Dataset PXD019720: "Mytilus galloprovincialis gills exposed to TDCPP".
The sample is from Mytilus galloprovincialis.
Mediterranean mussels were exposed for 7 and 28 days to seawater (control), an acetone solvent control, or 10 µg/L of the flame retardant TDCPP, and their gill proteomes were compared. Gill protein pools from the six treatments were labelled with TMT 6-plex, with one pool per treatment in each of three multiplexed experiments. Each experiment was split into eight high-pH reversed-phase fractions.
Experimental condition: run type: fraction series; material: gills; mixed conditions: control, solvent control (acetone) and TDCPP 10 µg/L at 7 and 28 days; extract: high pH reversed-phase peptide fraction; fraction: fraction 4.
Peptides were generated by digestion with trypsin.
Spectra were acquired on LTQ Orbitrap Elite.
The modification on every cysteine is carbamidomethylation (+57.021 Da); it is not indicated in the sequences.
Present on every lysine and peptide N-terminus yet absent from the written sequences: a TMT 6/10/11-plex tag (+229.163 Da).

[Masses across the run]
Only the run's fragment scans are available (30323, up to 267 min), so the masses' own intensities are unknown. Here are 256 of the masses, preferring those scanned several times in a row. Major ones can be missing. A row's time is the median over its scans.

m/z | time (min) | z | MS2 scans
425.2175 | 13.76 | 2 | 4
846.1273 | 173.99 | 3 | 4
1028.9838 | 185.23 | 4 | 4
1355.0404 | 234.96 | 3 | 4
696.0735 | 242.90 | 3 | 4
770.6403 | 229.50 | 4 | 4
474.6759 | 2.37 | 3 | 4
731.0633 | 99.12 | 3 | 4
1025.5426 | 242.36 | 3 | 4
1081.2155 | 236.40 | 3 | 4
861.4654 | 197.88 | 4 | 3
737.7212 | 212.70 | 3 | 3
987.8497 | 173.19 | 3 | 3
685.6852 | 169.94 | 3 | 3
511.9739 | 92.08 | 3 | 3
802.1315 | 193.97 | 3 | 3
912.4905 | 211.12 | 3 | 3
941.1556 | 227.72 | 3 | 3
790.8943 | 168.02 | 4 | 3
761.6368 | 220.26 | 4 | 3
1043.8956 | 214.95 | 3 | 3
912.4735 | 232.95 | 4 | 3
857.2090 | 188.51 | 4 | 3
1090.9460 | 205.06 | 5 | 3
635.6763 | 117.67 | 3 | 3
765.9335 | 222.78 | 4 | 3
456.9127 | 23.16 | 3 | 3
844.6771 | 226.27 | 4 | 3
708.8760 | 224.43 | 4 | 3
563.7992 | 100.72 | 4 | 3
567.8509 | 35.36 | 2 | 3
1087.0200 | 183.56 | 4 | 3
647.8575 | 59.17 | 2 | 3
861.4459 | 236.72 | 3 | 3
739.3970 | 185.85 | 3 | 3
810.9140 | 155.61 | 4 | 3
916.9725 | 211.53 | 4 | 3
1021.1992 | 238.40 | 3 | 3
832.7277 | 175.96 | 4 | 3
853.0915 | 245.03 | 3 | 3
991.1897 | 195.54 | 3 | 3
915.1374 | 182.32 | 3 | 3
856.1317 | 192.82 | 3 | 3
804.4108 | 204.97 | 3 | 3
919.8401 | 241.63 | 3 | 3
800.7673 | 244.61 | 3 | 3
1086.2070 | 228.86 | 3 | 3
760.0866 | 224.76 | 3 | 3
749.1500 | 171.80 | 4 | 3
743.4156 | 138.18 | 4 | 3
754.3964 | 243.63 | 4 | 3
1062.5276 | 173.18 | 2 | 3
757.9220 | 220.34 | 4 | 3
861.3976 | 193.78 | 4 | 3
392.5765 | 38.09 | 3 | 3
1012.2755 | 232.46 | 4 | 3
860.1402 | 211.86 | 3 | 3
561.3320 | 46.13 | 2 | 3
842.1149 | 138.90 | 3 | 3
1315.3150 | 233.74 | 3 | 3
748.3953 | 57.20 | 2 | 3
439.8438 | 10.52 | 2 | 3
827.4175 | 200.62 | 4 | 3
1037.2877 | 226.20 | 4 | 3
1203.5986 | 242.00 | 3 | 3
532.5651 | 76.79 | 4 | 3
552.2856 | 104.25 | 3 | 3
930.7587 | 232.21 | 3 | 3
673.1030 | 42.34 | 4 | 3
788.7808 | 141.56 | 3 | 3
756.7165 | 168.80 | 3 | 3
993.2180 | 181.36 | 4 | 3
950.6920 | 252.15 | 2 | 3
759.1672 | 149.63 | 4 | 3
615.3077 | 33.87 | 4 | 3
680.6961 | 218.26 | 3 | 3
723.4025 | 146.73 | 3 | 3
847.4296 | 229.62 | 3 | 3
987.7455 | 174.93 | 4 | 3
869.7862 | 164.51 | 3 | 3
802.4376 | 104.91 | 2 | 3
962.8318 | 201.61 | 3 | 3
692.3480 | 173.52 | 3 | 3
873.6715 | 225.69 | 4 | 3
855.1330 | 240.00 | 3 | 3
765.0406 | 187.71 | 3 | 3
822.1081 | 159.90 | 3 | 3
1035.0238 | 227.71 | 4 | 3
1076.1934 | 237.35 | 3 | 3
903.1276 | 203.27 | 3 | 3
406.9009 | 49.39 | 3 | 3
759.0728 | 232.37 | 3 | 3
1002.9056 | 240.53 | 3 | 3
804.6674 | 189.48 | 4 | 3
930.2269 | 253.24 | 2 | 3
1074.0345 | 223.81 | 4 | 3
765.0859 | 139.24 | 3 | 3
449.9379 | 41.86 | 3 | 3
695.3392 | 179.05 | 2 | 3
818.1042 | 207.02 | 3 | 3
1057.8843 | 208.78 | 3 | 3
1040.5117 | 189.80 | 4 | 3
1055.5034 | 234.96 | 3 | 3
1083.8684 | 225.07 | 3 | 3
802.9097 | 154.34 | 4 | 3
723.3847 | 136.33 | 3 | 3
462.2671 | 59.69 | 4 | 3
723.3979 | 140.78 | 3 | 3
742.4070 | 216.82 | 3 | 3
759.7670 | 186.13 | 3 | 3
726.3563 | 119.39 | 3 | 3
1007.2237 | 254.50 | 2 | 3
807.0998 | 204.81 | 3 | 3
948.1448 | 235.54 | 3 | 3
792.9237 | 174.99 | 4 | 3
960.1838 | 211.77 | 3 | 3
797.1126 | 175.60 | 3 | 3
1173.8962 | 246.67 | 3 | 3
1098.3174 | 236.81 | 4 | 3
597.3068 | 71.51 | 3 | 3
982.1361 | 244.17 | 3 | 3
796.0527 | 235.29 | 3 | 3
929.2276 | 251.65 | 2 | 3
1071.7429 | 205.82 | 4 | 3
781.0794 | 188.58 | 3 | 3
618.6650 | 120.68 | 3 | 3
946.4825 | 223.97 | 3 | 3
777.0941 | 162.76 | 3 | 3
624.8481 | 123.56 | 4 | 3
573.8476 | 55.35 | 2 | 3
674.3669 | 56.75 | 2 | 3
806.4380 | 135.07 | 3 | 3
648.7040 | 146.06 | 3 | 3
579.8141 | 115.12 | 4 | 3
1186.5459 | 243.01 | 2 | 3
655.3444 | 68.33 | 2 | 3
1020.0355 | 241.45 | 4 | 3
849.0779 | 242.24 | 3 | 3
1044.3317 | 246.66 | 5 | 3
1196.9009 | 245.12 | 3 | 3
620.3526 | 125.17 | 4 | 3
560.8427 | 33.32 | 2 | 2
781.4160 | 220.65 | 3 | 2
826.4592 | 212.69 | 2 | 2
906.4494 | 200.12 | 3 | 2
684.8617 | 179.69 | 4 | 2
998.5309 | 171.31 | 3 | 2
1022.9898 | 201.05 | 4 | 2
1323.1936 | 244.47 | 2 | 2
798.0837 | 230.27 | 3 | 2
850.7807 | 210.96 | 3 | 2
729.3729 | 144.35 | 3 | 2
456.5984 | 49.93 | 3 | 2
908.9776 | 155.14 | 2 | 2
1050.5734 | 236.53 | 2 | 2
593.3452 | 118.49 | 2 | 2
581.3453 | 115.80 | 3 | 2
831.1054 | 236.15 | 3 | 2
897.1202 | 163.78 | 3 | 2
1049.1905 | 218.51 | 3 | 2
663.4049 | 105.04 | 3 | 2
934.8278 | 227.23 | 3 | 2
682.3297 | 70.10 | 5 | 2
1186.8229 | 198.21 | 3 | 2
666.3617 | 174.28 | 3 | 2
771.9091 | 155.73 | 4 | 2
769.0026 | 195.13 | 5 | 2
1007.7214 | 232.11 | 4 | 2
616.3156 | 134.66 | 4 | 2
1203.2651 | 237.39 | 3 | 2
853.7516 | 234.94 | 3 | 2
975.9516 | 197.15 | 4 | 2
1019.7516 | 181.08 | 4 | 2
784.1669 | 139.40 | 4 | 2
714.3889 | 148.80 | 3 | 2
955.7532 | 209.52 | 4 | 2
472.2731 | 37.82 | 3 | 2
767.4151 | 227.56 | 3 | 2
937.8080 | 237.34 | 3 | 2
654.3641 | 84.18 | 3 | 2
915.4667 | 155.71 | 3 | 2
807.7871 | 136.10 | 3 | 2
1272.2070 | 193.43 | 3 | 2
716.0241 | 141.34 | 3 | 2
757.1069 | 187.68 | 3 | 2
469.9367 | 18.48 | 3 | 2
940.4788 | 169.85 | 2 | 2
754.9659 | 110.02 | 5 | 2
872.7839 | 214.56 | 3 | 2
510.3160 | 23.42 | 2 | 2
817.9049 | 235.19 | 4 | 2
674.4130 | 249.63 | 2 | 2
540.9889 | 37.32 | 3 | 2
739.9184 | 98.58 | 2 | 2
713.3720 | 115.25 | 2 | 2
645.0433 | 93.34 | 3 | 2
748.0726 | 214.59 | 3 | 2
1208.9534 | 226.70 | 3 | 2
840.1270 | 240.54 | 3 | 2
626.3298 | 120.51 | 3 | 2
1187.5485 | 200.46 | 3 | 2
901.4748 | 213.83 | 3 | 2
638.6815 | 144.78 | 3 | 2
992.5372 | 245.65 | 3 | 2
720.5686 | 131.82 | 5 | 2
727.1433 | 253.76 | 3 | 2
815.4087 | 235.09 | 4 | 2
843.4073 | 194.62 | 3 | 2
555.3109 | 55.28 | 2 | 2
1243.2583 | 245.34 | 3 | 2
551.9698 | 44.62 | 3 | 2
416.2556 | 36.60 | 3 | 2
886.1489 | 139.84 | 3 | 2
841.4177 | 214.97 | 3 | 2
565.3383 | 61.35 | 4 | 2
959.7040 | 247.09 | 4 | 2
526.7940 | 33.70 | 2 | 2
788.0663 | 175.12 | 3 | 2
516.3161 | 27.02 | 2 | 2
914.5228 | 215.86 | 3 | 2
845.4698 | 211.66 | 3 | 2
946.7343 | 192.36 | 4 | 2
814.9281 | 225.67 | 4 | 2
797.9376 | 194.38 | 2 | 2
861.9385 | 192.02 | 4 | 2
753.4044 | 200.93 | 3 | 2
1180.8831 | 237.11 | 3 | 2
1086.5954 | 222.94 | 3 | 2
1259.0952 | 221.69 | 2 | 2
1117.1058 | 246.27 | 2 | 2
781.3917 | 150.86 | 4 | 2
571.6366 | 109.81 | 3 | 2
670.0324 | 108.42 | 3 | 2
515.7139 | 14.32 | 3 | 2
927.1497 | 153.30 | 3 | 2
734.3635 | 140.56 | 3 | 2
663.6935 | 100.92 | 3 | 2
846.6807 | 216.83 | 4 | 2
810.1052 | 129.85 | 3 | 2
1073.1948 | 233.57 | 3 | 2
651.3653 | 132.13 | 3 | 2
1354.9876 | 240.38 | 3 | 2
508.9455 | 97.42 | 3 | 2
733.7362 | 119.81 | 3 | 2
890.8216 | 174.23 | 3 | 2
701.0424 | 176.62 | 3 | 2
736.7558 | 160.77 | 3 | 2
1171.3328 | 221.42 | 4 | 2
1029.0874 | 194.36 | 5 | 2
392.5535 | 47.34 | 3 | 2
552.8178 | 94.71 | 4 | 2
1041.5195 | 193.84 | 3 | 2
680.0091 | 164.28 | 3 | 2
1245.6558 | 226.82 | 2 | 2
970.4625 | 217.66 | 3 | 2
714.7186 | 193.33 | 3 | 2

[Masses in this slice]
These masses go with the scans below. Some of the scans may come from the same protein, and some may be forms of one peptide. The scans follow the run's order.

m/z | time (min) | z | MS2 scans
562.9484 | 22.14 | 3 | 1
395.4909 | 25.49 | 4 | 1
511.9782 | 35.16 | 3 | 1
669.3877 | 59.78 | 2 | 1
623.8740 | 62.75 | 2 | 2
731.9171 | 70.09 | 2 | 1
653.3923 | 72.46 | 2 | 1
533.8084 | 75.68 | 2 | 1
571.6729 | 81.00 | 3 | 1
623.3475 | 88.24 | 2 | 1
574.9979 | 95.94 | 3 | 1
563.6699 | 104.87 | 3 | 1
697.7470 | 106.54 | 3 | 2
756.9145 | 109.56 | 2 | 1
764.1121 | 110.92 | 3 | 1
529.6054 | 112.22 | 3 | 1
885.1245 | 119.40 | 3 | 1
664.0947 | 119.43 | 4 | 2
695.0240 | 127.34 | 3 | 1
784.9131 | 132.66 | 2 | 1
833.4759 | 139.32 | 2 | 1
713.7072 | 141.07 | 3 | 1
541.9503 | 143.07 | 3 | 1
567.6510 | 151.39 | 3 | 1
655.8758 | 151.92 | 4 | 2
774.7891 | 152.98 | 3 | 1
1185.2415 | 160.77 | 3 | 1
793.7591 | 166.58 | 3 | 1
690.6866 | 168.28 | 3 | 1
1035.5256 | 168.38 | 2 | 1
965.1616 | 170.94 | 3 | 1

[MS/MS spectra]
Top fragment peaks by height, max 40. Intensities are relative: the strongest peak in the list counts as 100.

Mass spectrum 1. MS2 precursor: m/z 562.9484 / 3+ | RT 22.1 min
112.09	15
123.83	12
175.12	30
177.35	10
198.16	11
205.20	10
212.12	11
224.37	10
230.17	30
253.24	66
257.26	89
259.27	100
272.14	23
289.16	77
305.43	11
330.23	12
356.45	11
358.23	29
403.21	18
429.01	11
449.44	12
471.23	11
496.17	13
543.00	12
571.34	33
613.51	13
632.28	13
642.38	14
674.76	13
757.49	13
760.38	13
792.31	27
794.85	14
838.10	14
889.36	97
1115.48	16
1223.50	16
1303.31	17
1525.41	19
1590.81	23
Peak assignments: 175.12 -> y(1) +R, 289.16 -> y(2) +N, 632.28 -> y(5) +NNN[+0.9840], 792.31 -> y(6) +C, 889.36 -> y(7) +P, 358.23 -> b(1) +Q, 571.34 -> b(3) +VN, 642.38 -> b(4) +A, 272.14 -> y(2)-NH3, 330.23 -> a(1), 112.09 -> immonium R-NH3, 230.17 -> intact tag
Suggested sequence: QVNARPCNNN[+0.9840]NR, probability 0.50; or QVNARPCNN[+0.9840]NNR, probability 0.40; or QVNARPCN[+0.9840]NNNR, probability 0.10
Localization is not certain.
Protein: RNA-binding protein Musashi (MGAL_10B036119, A0A8B6D2Y9)

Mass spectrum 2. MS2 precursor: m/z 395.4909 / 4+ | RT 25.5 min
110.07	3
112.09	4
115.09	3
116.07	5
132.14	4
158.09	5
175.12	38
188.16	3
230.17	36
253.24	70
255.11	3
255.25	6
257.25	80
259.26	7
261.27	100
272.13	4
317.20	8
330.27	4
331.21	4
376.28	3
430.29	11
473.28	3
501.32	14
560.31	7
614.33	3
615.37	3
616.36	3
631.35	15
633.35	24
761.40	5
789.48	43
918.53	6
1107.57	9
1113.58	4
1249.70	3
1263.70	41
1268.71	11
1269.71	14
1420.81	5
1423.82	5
Peak assignments: 175.12 -> y(1) +R, 331.21 -> y(3)++ +KE, 317.20 -> b(1) +S, 918.53 -> b(4) +KED, 158.09 -> y(1)-NH3, 112.09 -> immonium R-NH3, 230.17 -> intact tag
Suggested sequence: SKEDKER, probability 0.90
Protein: Erythrocyte membrane protein band 4.1 (MGAL_10B088101, A0A8B6FT17)

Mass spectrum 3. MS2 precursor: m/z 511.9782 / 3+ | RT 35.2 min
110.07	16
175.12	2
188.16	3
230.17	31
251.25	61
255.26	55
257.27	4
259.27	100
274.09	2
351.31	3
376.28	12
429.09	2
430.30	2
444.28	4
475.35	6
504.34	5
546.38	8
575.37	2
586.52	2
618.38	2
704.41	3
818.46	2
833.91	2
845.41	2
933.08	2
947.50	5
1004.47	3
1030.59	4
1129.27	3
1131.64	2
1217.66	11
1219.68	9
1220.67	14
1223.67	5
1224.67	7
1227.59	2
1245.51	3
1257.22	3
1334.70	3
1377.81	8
Peak assignments: 376.28 -> y(1) +K, 504.34 -> y(2) +Q, 575.37 -> y(3) +A, 704.41 -> y(4) +E, 818.46 -> y(5) +N, 947.50 -> y(6) +E, 1030.59 -> b(5), 230.17 -> intact tag
Suggested sequence: KENEAQK, probability 0.90
Protein: Uncharacterized protein (MGAL_10B031804, A0A8B6GH04)

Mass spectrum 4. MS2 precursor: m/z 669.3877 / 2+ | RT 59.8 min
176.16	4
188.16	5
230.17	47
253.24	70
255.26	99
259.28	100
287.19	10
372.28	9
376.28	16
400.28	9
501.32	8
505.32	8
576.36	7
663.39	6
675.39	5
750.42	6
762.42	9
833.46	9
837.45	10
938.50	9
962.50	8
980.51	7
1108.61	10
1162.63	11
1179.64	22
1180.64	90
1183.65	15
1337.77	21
Peak assignments: 376.28 -> y(1) +K, 505.32 -> y(2) +E, 576.36 -> y(3) +A, 663.39 -> y(4) +S, 750.42 -> y(5) +S, 837.45 -> y(6) +S, 938.50 -> y(7) +T, 287.19 -> b(1) +G, 400.28 -> b(2) +L, 501.32 -> b(3) +T, 675.39 -> b(5) +SS, 762.42 -> b(6) +S, 833.46 -> b(7) +A, 962.50 -> b(8) +E, 372.28 -> a(2), 1337.77 -> prec, 230.17 -> intact tag
Suggested sequence: GLTSSSAEK, probability 0.99
Protein: Uncharacterized protein (MGAL_10B031804, A0A8B6GH04)

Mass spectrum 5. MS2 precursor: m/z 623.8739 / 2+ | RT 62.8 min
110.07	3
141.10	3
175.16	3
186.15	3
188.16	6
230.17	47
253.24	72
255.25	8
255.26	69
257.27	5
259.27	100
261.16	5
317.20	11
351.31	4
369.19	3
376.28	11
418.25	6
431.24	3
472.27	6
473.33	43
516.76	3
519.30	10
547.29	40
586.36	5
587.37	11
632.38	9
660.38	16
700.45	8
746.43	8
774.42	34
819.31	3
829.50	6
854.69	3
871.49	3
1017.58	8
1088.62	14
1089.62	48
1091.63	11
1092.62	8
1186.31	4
Peak assignments: 376.28 -> y(1) +K, 473.33 -> y(2) +P, 587.37 -> y(3) +N, 700.45 -> y(4) +I, 829.50 -> y(5) +E, 317.20 -> b(1) +S, 418.25 -> b(2) +T, 547.29 -> b(3) +E, 660.38 -> b(4) +I, 774.42 -> b(5) +N, 519.30 -> a(3), 632.38 -> a(4), 746.43 -> a(5), 230.17 -> intact tag
Suggested sequence: STEINPK, probability 0.99
Protein: Suppressor of G2 allele of SKP1 (MGAL_10B030824, A0A8B6CGZ7)

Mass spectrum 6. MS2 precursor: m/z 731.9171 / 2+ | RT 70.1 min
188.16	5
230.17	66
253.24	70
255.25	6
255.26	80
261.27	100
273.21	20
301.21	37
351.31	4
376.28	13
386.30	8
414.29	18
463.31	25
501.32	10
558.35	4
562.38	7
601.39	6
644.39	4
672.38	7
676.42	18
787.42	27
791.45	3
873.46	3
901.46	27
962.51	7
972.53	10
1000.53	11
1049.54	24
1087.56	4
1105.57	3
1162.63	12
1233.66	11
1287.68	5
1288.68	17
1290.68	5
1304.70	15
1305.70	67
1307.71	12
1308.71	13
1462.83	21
Peak assignments: 376.28 -> y(1) +K, 463.31 -> y(2) +S, 562.38 -> y(3) +V, 676.42 -> y(4) +N, 791.45 -> y(5) +D, 962.51 -> y(7) +GN, 1049.54 -> y(8) +S, 1162.63 -> y(9) +L, 301.21 -> b(1) +A, 414.29 -> b(2) +L, 501.32 -> b(3) +S, 558.35 -> b(4) +G, 672.38 -> b(5) +N, 787.42 -> b(6) +D, 901.46 -> b(7) +N, 1000.53 -> b(8) +V, 1087.56 -> b(9) +S, 273.21 -> a(1), 386.30 -> a(2), 644.39 -> a(5), 873.46 -> a(7), 972.53 -> a(8), 1462.83 -> prec, 230.17 -> intact tag
Suggested sequence: ALSGNDNVSK, probability 0.99
Protein: Ribosome-binding protein 1 (MGAL_10B058790, A0A8B6CZE9)

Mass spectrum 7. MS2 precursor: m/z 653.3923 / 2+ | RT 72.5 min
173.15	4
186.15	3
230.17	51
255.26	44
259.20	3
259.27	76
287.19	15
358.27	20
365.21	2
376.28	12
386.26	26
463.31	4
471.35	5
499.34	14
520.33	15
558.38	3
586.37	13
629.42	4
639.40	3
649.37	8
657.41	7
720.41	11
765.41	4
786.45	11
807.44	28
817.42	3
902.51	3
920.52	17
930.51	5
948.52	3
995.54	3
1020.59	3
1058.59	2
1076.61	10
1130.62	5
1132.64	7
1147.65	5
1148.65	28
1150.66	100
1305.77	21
Peak assignments: 376.28 -> y(1) +K, 463.31 -> y(2) +S, 520.33 -> y(3) +G, 649.37 -> y(4) +E, 720.41 -> y(5) +A, 807.44 -> y(6) +S, 920.52 -> y(7) +I, 287.19 -> b(1) +G, 386.26 -> b(2) +V, 499.34 -> b(3) +I, 586.37 -> b(4) +S, 657.41 -> b(5) +A, 786.45 -> b(6) +E, 930.51 -> b(8) +GS, 902.51 -> y(7)-H2O, 639.40 -> b(5)-H2O, 259.20 -> a(1), 358.27 -> a(2), 471.35 -> a(3), 558.38 -> a(4), 629.42 -> a(5), 1305.77 -> prec, 230.17 -> intact tag
Suggested sequence: GVISAEGSK, probability 0.99
Protein: Uncharacterized protein (MGAL_10B077710, A0A8B6BF74)

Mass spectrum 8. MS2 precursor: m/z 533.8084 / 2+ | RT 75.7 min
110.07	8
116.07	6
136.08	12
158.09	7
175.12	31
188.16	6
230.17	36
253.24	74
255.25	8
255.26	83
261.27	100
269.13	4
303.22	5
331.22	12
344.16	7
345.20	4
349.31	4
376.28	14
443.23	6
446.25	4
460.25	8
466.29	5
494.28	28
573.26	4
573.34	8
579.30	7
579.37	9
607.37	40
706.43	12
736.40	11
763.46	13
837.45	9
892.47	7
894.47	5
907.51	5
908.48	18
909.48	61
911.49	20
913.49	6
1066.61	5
Peak assignments: 175.12 -> y(1) +R, 460.25 -> y(4) +VGE, 573.34 -> y(5) +L, 736.40 -> y(6) +Y, 331.22 -> b(1) +T, 494.28 -> b(2) +Y, 607.37 -> b(3) +L, 706.43 -> b(4) +V, 763.46 -> b(5) +G, 158.09 -> y(1)-NH3, 344.16 -> y(3)-NH3, 443.23 -> y(4)-NH3, 303.22 -> a(1), 466.29 -> a(2), 579.37 -> a(3), 1066.61 -> prec, 136.08 -> immonium Y, 230.17 -> intact tag
Suggested sequence: TYLVGER, probability 0.99
Protein: Elongation factor 1-gamma (MGAL_10B038562, A0A8B6FH66)

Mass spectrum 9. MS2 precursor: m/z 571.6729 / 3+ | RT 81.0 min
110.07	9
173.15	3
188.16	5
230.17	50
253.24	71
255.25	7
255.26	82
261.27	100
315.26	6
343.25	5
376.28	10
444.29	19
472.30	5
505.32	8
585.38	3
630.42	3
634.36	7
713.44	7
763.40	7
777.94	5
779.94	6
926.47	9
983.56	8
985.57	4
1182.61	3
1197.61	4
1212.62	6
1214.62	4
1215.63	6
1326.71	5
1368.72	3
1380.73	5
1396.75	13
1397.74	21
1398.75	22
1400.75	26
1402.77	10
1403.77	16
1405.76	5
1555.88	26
Peak assignments: 376.28 -> y(1) +K, 505.32 -> y(2) +E, 634.36 -> y(3) +E, 763.40 -> y(4) +E, 926.47 -> y(5) +Y, 343.25 -> b(1) +L, 315.26 -> a(1), 230.17 -> intact tag
Suggested sequence: LSKYEEEK, probability 0.90
Protein: Ribosome-binding protein 1 (MGAL_10B058790, A0A8B6CZE9)

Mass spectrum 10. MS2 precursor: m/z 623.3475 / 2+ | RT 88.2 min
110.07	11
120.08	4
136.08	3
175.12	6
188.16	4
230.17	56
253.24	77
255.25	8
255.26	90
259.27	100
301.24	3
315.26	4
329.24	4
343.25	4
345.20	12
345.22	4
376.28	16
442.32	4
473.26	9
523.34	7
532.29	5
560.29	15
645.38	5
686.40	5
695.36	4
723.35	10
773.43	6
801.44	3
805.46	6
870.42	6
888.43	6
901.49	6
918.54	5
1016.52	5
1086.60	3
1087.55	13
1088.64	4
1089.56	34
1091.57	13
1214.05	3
Peak assignments: 376.28 -> y(1) +K, 523.34 -> y(2) +F, 686.40 -> y(3) +Y, 801.44 -> y(4) +D, 473.26 -> y(6)++ +SG, 560.29 -> b(4), 723.35 -> b(5) +Y, 870.42 -> b(6) +F, 532.29 -> a(4), 695.36 -> a(5), 120.08 -> immonium F, 136.08 -> immonium Y, 230.17 -> intact tag
Suggested sequence: ASGDYFK, probability 0.75
Protein: PH domain-containing protein (MGAL_10B057914, A0A8B6BW90), if the peptide is right

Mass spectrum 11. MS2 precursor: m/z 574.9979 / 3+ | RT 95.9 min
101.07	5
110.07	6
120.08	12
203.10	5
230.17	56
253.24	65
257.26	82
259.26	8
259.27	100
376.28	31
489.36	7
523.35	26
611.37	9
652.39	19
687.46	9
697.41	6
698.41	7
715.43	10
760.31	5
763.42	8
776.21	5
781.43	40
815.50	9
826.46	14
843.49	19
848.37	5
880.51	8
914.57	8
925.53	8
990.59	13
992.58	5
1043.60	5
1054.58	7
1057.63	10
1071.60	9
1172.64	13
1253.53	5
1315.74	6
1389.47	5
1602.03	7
Peak assignments: 376.28 -> y(1) +K, 523.35 -> y(2) +F, 652.39 -> y(3) +E, 781.43 -> y(4) +E, 880.51 -> y(5) +V, 715.43 -> b(4), 843.49 -> b(5) +Q, 1071.60 -> b(7) +VE, 763.42 -> y(4)-H2O, 611.37 -> b(3)-NH3, 697.41 -> b(4)-H2O, 698.41 -> b(4)-NH3, 826.46 -> b(5)-NH3, 925.53 -> b(6)-NH3, 1054.58 -> b(7)-NH3, 815.50 -> a(5), 1043.60 -> a(7), 101.07 -> immonium Q, 120.08 -> immonium F, 230.17 -> intact tag
Suggested sequence: RLESQVEEFK, probability 0.99
Protein: Ribosome-binding protein 1 (MGAL_10B058790, A0A8B6CZE9)

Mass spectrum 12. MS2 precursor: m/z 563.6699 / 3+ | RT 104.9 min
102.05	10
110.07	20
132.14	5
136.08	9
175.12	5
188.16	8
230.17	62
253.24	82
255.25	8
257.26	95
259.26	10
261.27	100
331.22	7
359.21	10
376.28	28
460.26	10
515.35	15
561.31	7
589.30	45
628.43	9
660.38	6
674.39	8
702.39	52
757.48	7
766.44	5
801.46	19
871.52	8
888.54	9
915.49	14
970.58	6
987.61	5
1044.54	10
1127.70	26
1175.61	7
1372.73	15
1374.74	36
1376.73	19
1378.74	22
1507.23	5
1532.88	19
Peak assignments: 376.28 -> y(1) +K, 888.54 -> y(5), 987.61 -> y(6) +V, 359.21 -> b(1) +E, 460.26 -> b(2) +T, 589.30 -> b(3) +E, 702.39 -> b(4) +L, 801.46 -> b(5) +V, 915.49 -> b(6) +N, 1044.54 -> b(7) +E, 515.35 -> y(2)-NH3, 628.43 -> y(3)-NH3, 757.48 -> y(4)-NH3, 871.52 -> y(5)-NH3, 970.58 -> y(6)-NH3, 331.22 -> a(1), 561.31 -> a(3), 674.39 -> a(4), 102.05 -> immonium E, 230.17 -> intact tag
Suggested sequence: ETELVNELRK, probability 0.99
Protein: Ribosome-binding protein 1 (MGAL_10B058790, A0A8B6CZE9)

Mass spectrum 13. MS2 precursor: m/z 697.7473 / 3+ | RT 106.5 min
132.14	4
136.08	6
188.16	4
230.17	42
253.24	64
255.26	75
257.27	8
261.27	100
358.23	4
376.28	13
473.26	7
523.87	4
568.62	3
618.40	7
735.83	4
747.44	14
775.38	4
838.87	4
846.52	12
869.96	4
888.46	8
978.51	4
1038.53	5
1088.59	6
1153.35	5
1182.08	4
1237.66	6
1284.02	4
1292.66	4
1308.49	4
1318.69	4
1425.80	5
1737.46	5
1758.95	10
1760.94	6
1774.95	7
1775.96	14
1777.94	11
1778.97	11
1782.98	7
Peak assignments: 376.28 -> y(1) +K, 618.40 -> y(3) +LE, 747.44 -> y(4) +E, 846.52 -> y(5) +V, 358.23 -> b(1) +Q, 473.26 -> b(2) +D, 775.38 -> b(5) +NST, 888.46 -> b(6) +L, 230.17 -> intact tag
Suggested sequence: QDNSTLKVELEK, probability 0.90
Protein: Ribosome-binding protein 1 (MGAL_10B058790, A0A8B6CZE9)

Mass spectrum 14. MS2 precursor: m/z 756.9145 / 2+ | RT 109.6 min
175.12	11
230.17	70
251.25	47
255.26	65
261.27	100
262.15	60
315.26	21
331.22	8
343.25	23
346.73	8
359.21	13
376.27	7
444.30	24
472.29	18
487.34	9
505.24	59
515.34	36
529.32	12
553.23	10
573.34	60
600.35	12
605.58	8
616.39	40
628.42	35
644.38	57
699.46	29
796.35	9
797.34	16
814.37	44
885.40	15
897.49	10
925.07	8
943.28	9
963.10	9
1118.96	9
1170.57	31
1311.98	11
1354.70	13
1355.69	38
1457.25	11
Peak assignments: 175.12 -> y(1) +R, 262.15 -> y(2) +S, 505.24 -> y(5) +GAD, 814.37 -> y(8) +PPD, 885.40 -> y(9) +A, 1170.57 -> y(12) +TAL, 343.25 -> b(1) +I, 444.30 -> b(2) +T, 515.34 -> b(3) +A, 628.42 -> b(4) +L, 699.46 -> b(5) +A, 796.35 -> y(8)-H2O, 797.34 -> y(8)-NH3, 315.26 -> a(1), 487.34 -> a(3), 553.23 -> internal PPDGAD, 230.17 -> intact tag
Suggested sequence: ITALAPPDGADSR, probability 0.99
Protein: Erythrocyte membrane protein band 4.1 (MGAL_10B088101, A0A8B6FT17)

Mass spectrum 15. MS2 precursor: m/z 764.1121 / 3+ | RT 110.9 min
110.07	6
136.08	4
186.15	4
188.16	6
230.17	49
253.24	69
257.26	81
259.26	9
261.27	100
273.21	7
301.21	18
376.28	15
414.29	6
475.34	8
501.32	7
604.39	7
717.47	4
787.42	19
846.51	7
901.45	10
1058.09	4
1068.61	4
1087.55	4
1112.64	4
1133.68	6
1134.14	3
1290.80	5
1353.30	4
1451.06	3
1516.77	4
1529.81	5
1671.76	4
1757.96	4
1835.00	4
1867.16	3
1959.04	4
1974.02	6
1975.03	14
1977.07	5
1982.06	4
Against scan 6, the neutral mass is about 827.49 Da heavier. Shared peaks include scan 6's b(1), b(2), b(3), b(6), b(7), b(9) and y(1). Shifted by that mass: scan 6's y(2) to 1290.80 (y(7) here).
Peak assignments: 376.28 -> y(1) +K, 475.34 -> y(2) +V, 604.39 -> y(3) +E, 717.47 -> y(4) +L, 846.51 -> y(5) +E, 1290.80 -> y(7) +SK, 301.21 -> b(1) +A, 414.29 -> b(2) +L, 501.32 -> b(3) +S, 787.42 -> b(6) +GND, 901.45 -> b(7) +N, 1087.55 -> b(9) +VS, 273.21 -> a(1), 230.17 -> intact tag
Suggested sequence: ALSGNDNVSKELEVK, probability 0.99
Protein: Ribosome-binding protein 1 (MGAL_10B058790, A0A8B6CZE9)

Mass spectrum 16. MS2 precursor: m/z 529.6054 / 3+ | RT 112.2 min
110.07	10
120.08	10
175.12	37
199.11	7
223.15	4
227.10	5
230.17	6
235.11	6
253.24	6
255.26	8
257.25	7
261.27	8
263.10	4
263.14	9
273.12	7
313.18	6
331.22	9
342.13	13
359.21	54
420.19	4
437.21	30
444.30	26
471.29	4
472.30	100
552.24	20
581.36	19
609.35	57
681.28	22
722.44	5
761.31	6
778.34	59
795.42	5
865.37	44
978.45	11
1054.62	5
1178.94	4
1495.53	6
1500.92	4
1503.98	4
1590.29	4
Peak assignments: 175.12 -> y(1) +R, 437.21 -> y(3) +FD, 552.24 -> y(4) +D, 681.28 -> y(5) +E, 778.34 -> y(6) +P, 865.37 -> y(7) +S, 978.45 -> y(8) +L, 359.21 -> b(1) +E, 472.30 -> b(2) +I, 609.35 -> b(3) +H, 722.44 -> b(4) +L, 273.12 -> y(2)-NH3, 420.19 -> y(3)-NH3, 761.31 -> y(6)-NH3, 331.22 -> a(1), 444.30 -> a(2), 581.36 -> a(3), 199.11 -> internal PE-CO, 227.10 -> internal PE, 235.11 -> internal DF-CO, 263.10 -> internal DF, 342.13 -> internal PED, 120.08 -> immonium F, 230.17 -> intact tag
Suggested sequence: EIHLSPEDFDR, probability 0.99
Protein: Advillin (MGAL_10B008156, A0A8B6BW94)

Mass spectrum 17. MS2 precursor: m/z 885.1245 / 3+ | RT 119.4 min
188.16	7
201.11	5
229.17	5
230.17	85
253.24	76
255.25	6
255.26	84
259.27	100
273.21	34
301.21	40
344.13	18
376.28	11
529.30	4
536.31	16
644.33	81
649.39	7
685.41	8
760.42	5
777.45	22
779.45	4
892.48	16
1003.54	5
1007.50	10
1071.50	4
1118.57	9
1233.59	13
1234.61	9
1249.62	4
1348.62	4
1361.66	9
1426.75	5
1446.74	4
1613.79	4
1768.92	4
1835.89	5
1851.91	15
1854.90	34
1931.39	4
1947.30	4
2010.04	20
Peak assignments: 376.28 -> y(1) +K, 536.31 -> y(2) +C, 649.39 -> y(3) +I, 777.45 -> y(4) +Q, 892.48 -> y(5) +D, 1007.50 -> y(6) +D, 1768.92 -> y(11), 2010.04 -> y(14) +PGS, 301.21 -> b(1) +A, 529.30 -> b(3) +PM, 644.33 -> b(4) +D, 1071.50 -> b(9), 760.42 -> y(4)-NH3, 273.21 -> a(1), 344.13 -> internal PMD, 230.17 -> intact tag
Suggested sequence: APMDPGSGEAFKDDQICK, probability 0.99
Protein: DJ-1/PfpI domain-containing protein (MGAL_10B009790, A0A8B6DHR2)

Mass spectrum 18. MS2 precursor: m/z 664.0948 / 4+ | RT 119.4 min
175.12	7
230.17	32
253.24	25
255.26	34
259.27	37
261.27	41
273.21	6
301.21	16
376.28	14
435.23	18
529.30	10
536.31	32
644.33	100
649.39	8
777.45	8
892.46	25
Same neutral mass as scan 17, at another charge and at about the same time. Recurring here: scan 17's b(1), b(3), b(4), y(1), y(2), y(3) and y(4).
Peak assignments: 376.28 -> y(1) +K, 536.31 -> y(2) +C, 649.39 -> y(3) +I, 777.45 -> y(4) +Q, 301.21 -> b(1) +A, 529.30 -> b(3) +PM, 644.33 -> b(4) +D, 273.21 -> a(1), 230.17 -> intact tag
Suggested sequence: APMDPGSGEAFKDDQICK, probability 0.90
Protein: DJ-1/PfpI domain-containing protein (MGAL_10B009790, A0A8B6DHR2)

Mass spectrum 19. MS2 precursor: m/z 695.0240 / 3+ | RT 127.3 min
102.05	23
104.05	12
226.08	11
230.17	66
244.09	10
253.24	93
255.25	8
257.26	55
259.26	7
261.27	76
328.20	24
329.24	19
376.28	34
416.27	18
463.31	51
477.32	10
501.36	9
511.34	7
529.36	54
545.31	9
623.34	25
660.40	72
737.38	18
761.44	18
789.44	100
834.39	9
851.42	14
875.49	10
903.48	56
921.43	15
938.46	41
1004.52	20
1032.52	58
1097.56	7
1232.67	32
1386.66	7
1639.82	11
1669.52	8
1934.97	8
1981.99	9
Peak assignments: 376.28 -> y(1) +K, 463.31 -> y(2) +S, 623.34 -> y(3) +C, 737.38 -> y(4) +N, 851.42 -> y(5) +N, 938.46 -> y(6) +S, 834.39 -> y(12)++, 329.24 -> b(1) +V, 416.27 -> b(2) +S, 529.36 -> b(3) +I, 660.40 -> b(4) +M, 789.44 -> b(5) +E, 903.48 -> b(6) +N, 1032.52 -> b(7) +E, 921.43 -> y(6)-NH3, 511.34 -> b(3)-H2O, 501.36 -> a(3), 761.44 -> a(5), 875.49 -> a(6), 1004.52 -> a(7), 226.08 -> internal EN-H2O, 244.09 -> internal EN, 102.05 -> immonium E, 104.05 -> immonium M, 230.17 -> intact tag
Suggested sequence: VSIMENELSNNCSK, probability 0.99
Protein: Ribosome-binding protein 1 (MGAL_10B058790, A0A8B6CZE9)

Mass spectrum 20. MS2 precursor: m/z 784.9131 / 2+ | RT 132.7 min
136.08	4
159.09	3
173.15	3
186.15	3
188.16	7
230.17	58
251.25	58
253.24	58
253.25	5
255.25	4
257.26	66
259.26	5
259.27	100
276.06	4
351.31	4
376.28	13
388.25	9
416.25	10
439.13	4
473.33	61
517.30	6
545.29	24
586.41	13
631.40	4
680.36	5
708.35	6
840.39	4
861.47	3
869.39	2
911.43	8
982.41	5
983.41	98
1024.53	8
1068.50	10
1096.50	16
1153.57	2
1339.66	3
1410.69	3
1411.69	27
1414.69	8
Peak assignments: 376.28 -> y(1) +K, 473.33 -> y(2) +P, 586.41 -> y(3) +I, 861.47 -> y(5) +CD, 1024.53 -> y(6) +Y, 1153.57 -> y(7) +E, 416.25 -> b(1) +W, 545.29 -> b(2) +E, 708.35 -> b(3) +Y, 983.41 -> b(5) +CD, 1096.50 -> b(6) +I, 388.25 -> a(1), 517.30 -> a(2), 680.36 -> a(3), 1068.50 -> a(6), 439.13 -> internal YCD, 136.08 -> immonium Y, 159.09 -> immonium W, 230.17 -> intact tag
Suggested sequence: WEYCDIPK, probability 0.99
Protein: Uncharacterized protein (MGAL_10B020862, A0A8B6ERS9)

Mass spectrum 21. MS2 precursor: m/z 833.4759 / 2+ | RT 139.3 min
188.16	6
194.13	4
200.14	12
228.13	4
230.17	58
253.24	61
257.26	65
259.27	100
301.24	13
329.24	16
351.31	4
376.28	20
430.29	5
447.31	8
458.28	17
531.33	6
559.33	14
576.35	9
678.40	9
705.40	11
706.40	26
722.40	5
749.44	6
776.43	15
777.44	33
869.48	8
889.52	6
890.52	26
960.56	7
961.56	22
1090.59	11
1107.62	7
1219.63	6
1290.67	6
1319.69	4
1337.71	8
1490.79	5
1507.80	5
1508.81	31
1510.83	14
Peak assignments: 376.28 -> y(1) +K, 447.31 -> y(2) +A, 576.35 -> y(3) +E, 705.40 -> y(4) +E, 776.43 -> y(5) +A, 889.52 -> y(6) +L, 960.56 -> y(7) +A, 1107.62 -> y(8) +F, 1337.71 -> y(10) +ET, 329.24 -> b(1) +V, 458.28 -> b(2) +E, 559.33 -> b(3) +T, 706.40 -> b(4) +F, 777.44 -> b(5) +A, 890.52 -> b(6) +L, 961.56 -> b(7) +A, 1090.59 -> b(8) +E, 1219.63 -> b(9) +E, 1290.67 -> b(10) +A, 1319.69 -> y(10)-H2O, 301.24 -> a(1), 430.29 -> a(2), 531.33 -> a(3), 678.40 -> a(4), 749.44 -> a(5), 230.17 -> intact tag
Suggested sequence: VETFALAEEAK, probability 0.99
Protein: Uncharacterized protein (MGAL_10B020862, A0A8B6ERS9)

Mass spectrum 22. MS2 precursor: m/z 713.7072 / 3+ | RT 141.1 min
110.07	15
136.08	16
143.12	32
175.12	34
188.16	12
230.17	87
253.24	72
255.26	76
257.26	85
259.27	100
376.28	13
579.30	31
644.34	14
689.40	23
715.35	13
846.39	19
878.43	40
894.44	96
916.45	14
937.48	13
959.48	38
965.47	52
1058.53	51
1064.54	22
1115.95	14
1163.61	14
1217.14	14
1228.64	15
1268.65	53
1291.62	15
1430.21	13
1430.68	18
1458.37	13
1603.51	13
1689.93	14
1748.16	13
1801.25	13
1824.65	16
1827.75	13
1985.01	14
Peak assignments: 175.12 -> y(1) +R, 579.30 -> b(3) +YGE, 894.44 -> b(6) +LSD, 965.47 -> b(7) +A, 1064.54 -> b(8) +V, 1163.61 -> b(9) +V, 715.35 -> y(6)-NH3, 846.39 -> y(7)-NH3, 959.48 -> y(8)-NH3, 1058.53 -> y(9)-NH3, 1228.64 -> y(11)-NH3, 1430.68 -> y(13)-NH3, 937.48 -> a(7), 136.08 -> immonium Y, 230.17 -> intact tag
Suggested sequence: YGELSDAVVIMDRQTGR, probability 0.90
Protein: RNA-binding protein Musashi (MGAL_10B036119, A0A8B6D2Y9)

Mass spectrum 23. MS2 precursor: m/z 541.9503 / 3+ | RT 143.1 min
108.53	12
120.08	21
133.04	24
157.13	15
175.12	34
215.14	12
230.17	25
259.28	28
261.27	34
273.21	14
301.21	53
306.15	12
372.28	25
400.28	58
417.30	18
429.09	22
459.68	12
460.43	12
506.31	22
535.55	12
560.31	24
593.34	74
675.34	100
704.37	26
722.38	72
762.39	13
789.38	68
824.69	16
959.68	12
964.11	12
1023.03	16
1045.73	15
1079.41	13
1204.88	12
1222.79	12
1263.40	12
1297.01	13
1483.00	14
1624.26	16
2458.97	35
Peak assignments: 175.12 -> y(1) +R, 506.31 -> y(4) +FAL, 593.34 -> y(5) +S, 722.38 -> y(6) +E, 301.21 -> b(1) +A, 400.28 -> b(2) +V, 560.31 -> b(3) +C, 675.34 -> b(4) +D, 789.38 -> b(5) +N, 704.37 -> y(6)-H2O, 273.21 -> a(1), 372.28 -> a(2), 306.15 -> internal SFA, 120.08 -> immonium F, 133.04 -> immonium C(cam), 230.17 -> intact tag
Suggested sequence: AVCDNLESFALR, probability 0.99
Protein: Uncharacterized protein (MGAL_10B020862, A0A8B6ERS9)

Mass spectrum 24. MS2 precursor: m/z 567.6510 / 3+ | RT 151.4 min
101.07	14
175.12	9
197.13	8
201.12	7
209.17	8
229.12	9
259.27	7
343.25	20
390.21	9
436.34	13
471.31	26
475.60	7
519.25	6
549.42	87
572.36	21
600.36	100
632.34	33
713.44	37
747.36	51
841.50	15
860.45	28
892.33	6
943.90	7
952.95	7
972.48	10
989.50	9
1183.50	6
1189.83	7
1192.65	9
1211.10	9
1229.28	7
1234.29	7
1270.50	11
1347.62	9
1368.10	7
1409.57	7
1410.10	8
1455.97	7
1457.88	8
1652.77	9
Peak assignments: 175.12 -> y(1) +R, 390.21 -> y(3) +QS, 519.25 -> y(4) +E, 632.34 -> y(5) +L, 747.36 -> y(6) +D, 860.45 -> y(7) +I, 343.25 -> b(1) +L, 471.31 -> b(2) +Q, 600.36 -> b(3) +E, 713.44 -> b(4) +L, 841.50 -> b(5) +Q, 572.36 -> a(3), 201.12 -> internal ID-CO, 229.12 -> internal ID, 101.07 -> immonium Q
Suggested sequence: LQELQIDLEQSR, probability 0.99
Protein: Ribosome-binding protein 1 (MGAL_10B058790, A0A8B6CZE9)

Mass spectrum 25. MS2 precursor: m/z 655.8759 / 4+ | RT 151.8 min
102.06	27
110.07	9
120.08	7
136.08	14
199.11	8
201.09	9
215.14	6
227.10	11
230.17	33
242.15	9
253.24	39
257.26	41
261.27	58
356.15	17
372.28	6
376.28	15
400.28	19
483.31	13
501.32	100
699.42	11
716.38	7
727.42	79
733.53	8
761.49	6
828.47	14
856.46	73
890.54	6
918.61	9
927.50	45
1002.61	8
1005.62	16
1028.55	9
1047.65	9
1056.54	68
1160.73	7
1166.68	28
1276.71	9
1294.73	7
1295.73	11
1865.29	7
Peak assignments: 376.28 -> y(1) +K, 733.53 -> y(2) +K, 918.61 -> y(4) +NA, 1047.65 -> y(5) +E, 1160.73 -> y(6) +L, 400.28 -> b(2) +GL, 501.32 -> b(3) +T, 727.42 -> b(5) +PE, 856.46 -> b(6) +E, 927.50 -> b(7) +A, 1056.54 -> b(8) +E, 483.31 -> b(3)-H2O, 372.28 -> a(2), 699.42 -> a(5), 828.47 -> a(6), 1028.55 -> a(8), 199.11 -> internal TP, 201.09 -> internal EA, 215.14 -> internal LT, 227.10 -> internal PE, 242.15 -> internal LQ, 356.15 -> internal PEE, 102.06 -> immonium E, 136.08 -> immonium Y, 230.17 -> intact tag
Suggested sequence: GLTPEEAELQYLENAKK, probability 0.99
Protein: Erythrocyte membrane protein band 4.1 (MGAL_10B088101, A0A8B6FT17)

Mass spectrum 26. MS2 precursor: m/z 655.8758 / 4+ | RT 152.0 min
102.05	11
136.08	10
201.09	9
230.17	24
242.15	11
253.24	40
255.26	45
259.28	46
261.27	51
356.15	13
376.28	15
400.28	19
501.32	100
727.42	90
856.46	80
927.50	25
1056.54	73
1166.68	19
Same precursor as scan 25 and at about the same time. The peaks in common include that scan's b(2), b(3), b(5), b(6), b(7), b(8) and y(1).
Peak assignments: 376.28 -> y(1) +K, 400.28 -> b(2) +GL, 501.32 -> b(3) +T, 727.42 -> b(5) +PE, 856.46 -> b(6) +E, 927.50 -> b(7) +A, 1056.54 -> b(8) +E, 201.09 -> internal EA, 242.15 -> internal LQ, 356.15 -> internal PEE, 102.05 -> immonium E, 136.08 -> immonium Y, 230.17 -> intact tag
Suggested sequence: GLTPEEAELQYLENAKK, probability 0.90
Protein: Erythrocyte membrane protein band 4.1 (MGAL_10B088101, A0A8B6FT17)

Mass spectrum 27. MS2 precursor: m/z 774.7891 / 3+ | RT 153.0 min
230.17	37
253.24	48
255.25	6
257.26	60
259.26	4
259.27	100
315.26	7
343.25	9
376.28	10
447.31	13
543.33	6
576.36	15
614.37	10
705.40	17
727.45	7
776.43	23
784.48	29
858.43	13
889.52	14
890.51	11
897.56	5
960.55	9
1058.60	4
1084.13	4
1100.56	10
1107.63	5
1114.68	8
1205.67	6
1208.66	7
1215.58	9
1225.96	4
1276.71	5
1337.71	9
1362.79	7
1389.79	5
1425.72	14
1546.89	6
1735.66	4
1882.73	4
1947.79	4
Relative to scan 21, this peptide measures about 656.41 Da heavier. The peaks in common include that scan's y(2), y(3), y(4), y(5), y(6), y(7), y(8) and y(10). Shifted by that mass: that scan's b(2) to 1114.68 (b(6) here), b(4) to 1362.79 (b(8) here).
Peak assignments: 376.28 -> y(1) +K, 447.31 -> y(2) +A, 576.36 -> y(3) +E, 705.40 -> y(4) +E, 776.43 -> y(5) +A, 889.52 -> y(6) +L, 960.55 -> y(7) +A, 1107.63 -> y(8) +F, 1208.66 -> y(9) +T, 1337.71 -> y(10) +E, 343.25 -> b(1) +I, 1114.68 -> b(6), 1362.79 -> b(8) +TF, 315.26 -> a(1), 230.17 -> intact tag
Suggested sequence: IGEKVETFALAEEAK, probability 0.99
Protein: Uncharacterized protein (MGAL_10B020862, A0A8B6ERS9)

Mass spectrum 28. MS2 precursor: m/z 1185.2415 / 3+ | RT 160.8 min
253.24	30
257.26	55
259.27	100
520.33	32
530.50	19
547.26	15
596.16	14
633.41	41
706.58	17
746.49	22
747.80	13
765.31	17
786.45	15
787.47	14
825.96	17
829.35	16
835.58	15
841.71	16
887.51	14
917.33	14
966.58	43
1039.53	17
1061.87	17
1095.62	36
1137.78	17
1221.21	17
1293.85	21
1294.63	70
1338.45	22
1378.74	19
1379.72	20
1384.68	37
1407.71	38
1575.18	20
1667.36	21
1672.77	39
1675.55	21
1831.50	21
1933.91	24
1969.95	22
Peak assignments: 520.33 -> y(3) +SGK, 633.41 -> y(4) +L, 746.49 -> y(5) +I, 966.58 -> y(7) +GY, 1095.62 -> y(8) +E, 1384.68 -> y(10) +CE, 1672.77 -> y(13) +GCA, 547.26 -> b(3) +DSD, 1294.63 -> b(7), 1407.71 -> b(8) +L, 1379.72 -> a(8)
Suggested sequence: DSDKTCELPFTEGCACEEGYILSGK, probability 0.90
Protein: Uncharacterized protein (MGAL_10B020862, A0A8B6ERS9)

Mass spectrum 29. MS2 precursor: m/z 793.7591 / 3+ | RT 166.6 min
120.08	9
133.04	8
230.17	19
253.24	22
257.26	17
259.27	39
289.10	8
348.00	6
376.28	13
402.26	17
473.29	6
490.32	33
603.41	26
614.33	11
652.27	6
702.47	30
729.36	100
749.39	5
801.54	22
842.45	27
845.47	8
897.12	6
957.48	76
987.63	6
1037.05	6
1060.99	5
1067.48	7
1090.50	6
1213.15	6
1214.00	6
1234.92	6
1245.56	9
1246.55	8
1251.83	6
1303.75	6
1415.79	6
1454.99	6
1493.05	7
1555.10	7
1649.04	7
Peak assignments: 376.28 -> y(1) +K, 490.32 -> y(2) +N, 603.41 -> y(3) +I, 702.47 -> y(4) +V, 801.54 -> y(5) +V, 402.26 -> b(2) +TA, 614.33 -> b(4) +PD, 729.36 -> b(5) +D, 842.45 -> b(6) +I, 957.48 -> b(7) +D, 1245.56 -> b(9) +CQ, 473.29 -> y(2)-NH3, 289.10 -> internal CQ, 120.08 -> immonium F, 133.04 -> immonium C(cam), 230.17 -> intact tag
Suggested sequence: TAPDDIDCQFSVVVINK, probability 0.99
Protein: a variant or close relative of Uncharacterized protein (MGAL_10B020862, A0A8B6ERS9)

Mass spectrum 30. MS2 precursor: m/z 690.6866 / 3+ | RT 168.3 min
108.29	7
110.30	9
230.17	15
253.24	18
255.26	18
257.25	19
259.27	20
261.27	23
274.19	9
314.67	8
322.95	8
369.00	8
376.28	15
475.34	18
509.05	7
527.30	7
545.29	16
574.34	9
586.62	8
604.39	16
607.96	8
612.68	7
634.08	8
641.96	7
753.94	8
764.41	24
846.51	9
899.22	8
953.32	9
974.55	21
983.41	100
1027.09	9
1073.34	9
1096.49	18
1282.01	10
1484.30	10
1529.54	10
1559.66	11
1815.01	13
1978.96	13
Peak assignments: 376.28 -> y(1) +K, 475.34 -> y(2) +V, 604.39 -> y(3) +E, 764.41 -> y(4) +C, 974.55 -> y(6) +PL, 545.29 -> b(2) +WE, 983.41 -> b(5) +YCD, 1096.49 -> b(6) +I, 230.17 -> intact tag
Suggested sequence: WEYCDIPLCEVK, probability 0.99
Protein: a variant or close relative of Uncharacterized protein (MGAL_10B020862, A0A8B6ERS9)

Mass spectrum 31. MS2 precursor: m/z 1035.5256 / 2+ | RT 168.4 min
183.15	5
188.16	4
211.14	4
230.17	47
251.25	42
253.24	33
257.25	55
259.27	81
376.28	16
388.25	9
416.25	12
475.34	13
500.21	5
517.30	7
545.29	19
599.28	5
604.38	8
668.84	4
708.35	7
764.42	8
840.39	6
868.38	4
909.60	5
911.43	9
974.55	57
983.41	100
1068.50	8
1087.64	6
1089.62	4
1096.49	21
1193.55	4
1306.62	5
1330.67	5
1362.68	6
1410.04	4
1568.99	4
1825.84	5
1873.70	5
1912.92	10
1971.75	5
The same neutral mass as scan 30, at another charge and at about the same time. Shared peaks include that scan's b(2), b(5), b(6), y(1), y(2), y(3), y(4) and y(6).
Peak assignments: 376.28 -> y(1) +K, 475.34 -> y(2) +V, 604.38 -> y(3) +E, 764.42 -> y(4) +C, 974.55 -> y(6) +PL, 1087.64 -> y(7) +I, 1362.68 -> y(9) +CD, 416.25 -> b(1) +W, 545.29 -> b(2) +E, 708.35 -> b(3) +Y, 868.38 -> b(4) +C, 983.41 -> b(5) +D, 1096.49 -> b(6) +I, 1193.55 -> b(7) +P, 1306.62 -> b(8) +L, 388.25 -> a(1), 517.30 -> a(2), 840.39 -> a(4), 1068.50 -> a(6), 183.15 -> internal IP-CO, 211.14 -> internal IP, 500.21 -> internal PLCE, 599.28 -> internal PLCEV, 230.17 -> intact tag
Suggested sequence: WEYCDIPLCEVK, probability 0.99
Protein: a variant or close relative of Uncharacterized protein (MGAL_10B020862, A0A8B6ERS9)

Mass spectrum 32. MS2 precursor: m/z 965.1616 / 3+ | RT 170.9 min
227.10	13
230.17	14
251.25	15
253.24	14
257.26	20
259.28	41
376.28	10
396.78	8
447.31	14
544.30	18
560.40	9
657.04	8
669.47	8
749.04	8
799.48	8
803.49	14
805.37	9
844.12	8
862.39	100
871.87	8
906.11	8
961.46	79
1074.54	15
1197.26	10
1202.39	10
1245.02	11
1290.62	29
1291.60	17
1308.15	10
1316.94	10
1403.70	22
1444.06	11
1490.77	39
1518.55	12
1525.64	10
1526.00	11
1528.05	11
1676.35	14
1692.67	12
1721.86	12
Peak assignments: 376.28 -> y(1) +K, 447.31 -> y(2) +A, 560.40 -> y(3) +I, 803.49 -> y(5) +NE, 1490.77 -> y(12), 544.30 -> b(4), 805.37 -> b(6) +TC, 862.39 -> b(7) +G, 961.46 -> b(8) +V, 1074.54 -> b(9) +L, 1290.62 -> b(11) +SE, 1403.70 -> b(12) +I, 227.10 -> internal PE, 230.17 -> intact tag
Suggested sequence: AAGDTCGVLSEIPETTGAMNEIAK, probability 0.90
Protein: a variant or close relative of Uncharacterized protein (MGAL_10B020862, A0A8B6ERS9)

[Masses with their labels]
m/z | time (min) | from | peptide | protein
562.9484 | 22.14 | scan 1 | QVNARPCNNN[+0.9840]NR (site uncertain) | RNA-binding protein Musashi (A0A8B6D2Y9)
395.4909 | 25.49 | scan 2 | SKEDKER | Erythrocyte membrane protein band 4.1 (A0A8B6FT17)
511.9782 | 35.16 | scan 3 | KENEAQK | Uncharacterized protein (A0A8B6GH04)
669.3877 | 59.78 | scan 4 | GLTSSSAEK | Uncharacterized protein (A0A8B6GH04)
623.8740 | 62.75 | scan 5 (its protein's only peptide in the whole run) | STEINPK | Suppressor of G2 allele of SKP1 (A0A8B6CGZ7) (rests on one peptide)
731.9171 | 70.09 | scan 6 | ALSGNDNVSK | Ribosome-binding protein 1 (A0A8B6CZE9)
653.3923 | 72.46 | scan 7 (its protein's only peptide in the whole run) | GVISAEGSK | Uncharacterized protein (A0A8B6BF74) (rests on one peptide)
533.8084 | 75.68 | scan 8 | TYLVGER | Elongation factor 1-gamma (A0A8B6FH66)
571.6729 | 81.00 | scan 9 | LSKYEEEK | Ribosome-binding protein 1 (A0A8B6CZE9)
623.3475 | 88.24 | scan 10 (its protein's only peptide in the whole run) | ASGDYFK (uncertain) | PH domain-containing protein (A0A8B6BW90), if the peptide is right (rests on one peptide)
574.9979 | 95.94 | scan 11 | RLESQVEEFK | Ribosome-binding protein 1 (A0A8B6CZE9)
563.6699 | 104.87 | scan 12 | ETELVNELRK | Ribosome-binding protein 1 (A0A8B6CZE9)
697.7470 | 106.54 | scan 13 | QDNSTLKVELEK | Ribosome-binding protein 1 (A0A8B6CZE9)
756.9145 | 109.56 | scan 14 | ITALAPPDGADSR | Erythrocyte membrane protein band 4.1 (A0A8B6FT17)
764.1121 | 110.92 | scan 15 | ALSGNDNVSKELEVK | Ribosome-binding protein 1 (A0A8B6CZE9)
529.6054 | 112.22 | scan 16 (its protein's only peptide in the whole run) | EIHLSPEDFDR | Advillin (A0A8B6BW94) (rests on one peptide)
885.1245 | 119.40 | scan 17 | APMDPGSGEAFKDDQICK | DJ-1/PfpI domain-containing protein (A0A8B6DHR2)
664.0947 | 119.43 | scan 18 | APMDPGSGEAFKDDQICK | DJ-1/PfpI domain-containing protein (A0A8B6DHR2)
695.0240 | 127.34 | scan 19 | VSIMENELSNNCSK | Ribosome-binding protein 1 (A0A8B6CZE9)
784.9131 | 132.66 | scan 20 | WEYCDIPK | Uncharacterized protein (A0A8B6ERS9)
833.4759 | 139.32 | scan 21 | VETFALAEEAK | Uncharacterized protein (A0A8B6ERS9)
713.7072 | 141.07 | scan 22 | YGELSDAVVIMDRQTGR | RNA-binding protein Musashi (A0A8B6D2Y9)
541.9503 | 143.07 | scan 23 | AVCDNLESFALR | Uncharacterized protein (A0A8B6ERS9)
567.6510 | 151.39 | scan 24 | LQELQIDLEQSR | Ribosome-binding protein 1 (A0A8B6CZE9)
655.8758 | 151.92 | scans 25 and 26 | GLTPEEAELQYLENAKK | Erythrocyte membrane protein band 4.1 (A0A8B6FT17)
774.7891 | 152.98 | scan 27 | IGEKVETFALAEEAK | Uncharacterized protein (A0A8B6ERS9)
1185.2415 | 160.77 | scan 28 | DSDKTCELPFTEGCACEEGYILSGK | Uncharacterized protein (A0A8B6ERS9)
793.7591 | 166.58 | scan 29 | TAPDDIDCQFSVVVINK | a variant or close relative of Uncharacterized protein (A0A8B6ERS9)
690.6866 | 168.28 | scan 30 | WEYCDIPLCEVK | a variant or close relative of Uncharacterized protein (A0A8B6ERS9)
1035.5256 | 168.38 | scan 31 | WEYCDIPLCEVK | a variant or close relative of Uncharacterized protein (A0A8B6ERS9)
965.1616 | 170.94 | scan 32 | AAGDTCGVLSEIPETTGAMNEIAK | a variant or close relative of Uncharacterized protein (A0A8B6ERS9)

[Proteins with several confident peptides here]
- Scans 1 and 22: 2 peptides of RNA-binding protein Musashi (MGAL_10B036119, A0A8B6D2Y9). These scans cover residues 31-47 and 77-88 of its 88 residues.
- Scans 2, 14, 25 and 26: 3 peptides of Erythrocyte membrane protein band 4.1 (MGAL_10B088101, A0A8B6FT17). These scans cover residues 362-378, 626-632 and 696-708 of its 1012 residues.
- Scans 3 and 4: 2 peptides of Uncharacterized protein (MGAL_10B031804, A0A8B6GH04). These scans cover residues 104-112 and 134-140 of its 158 residues.
- Scans 6, 9, 11, 12, 13, 15, 19 and 24: 8 peptides of Ribosome-binding protein 1 (MGAL_10B058790, A0A8B6CZE9). These scans cover residues 111-124, 139-146, 205-219, 521-530, 558-581 and 675-684 of its 745 residues.
- Scans 20, 21, 23, 27, 28, 29, 30, 31 and 32: 8 peptides of Uncharacterized protein (MGAL_10B020862, A0A8B6ERS9) or of its close relatives.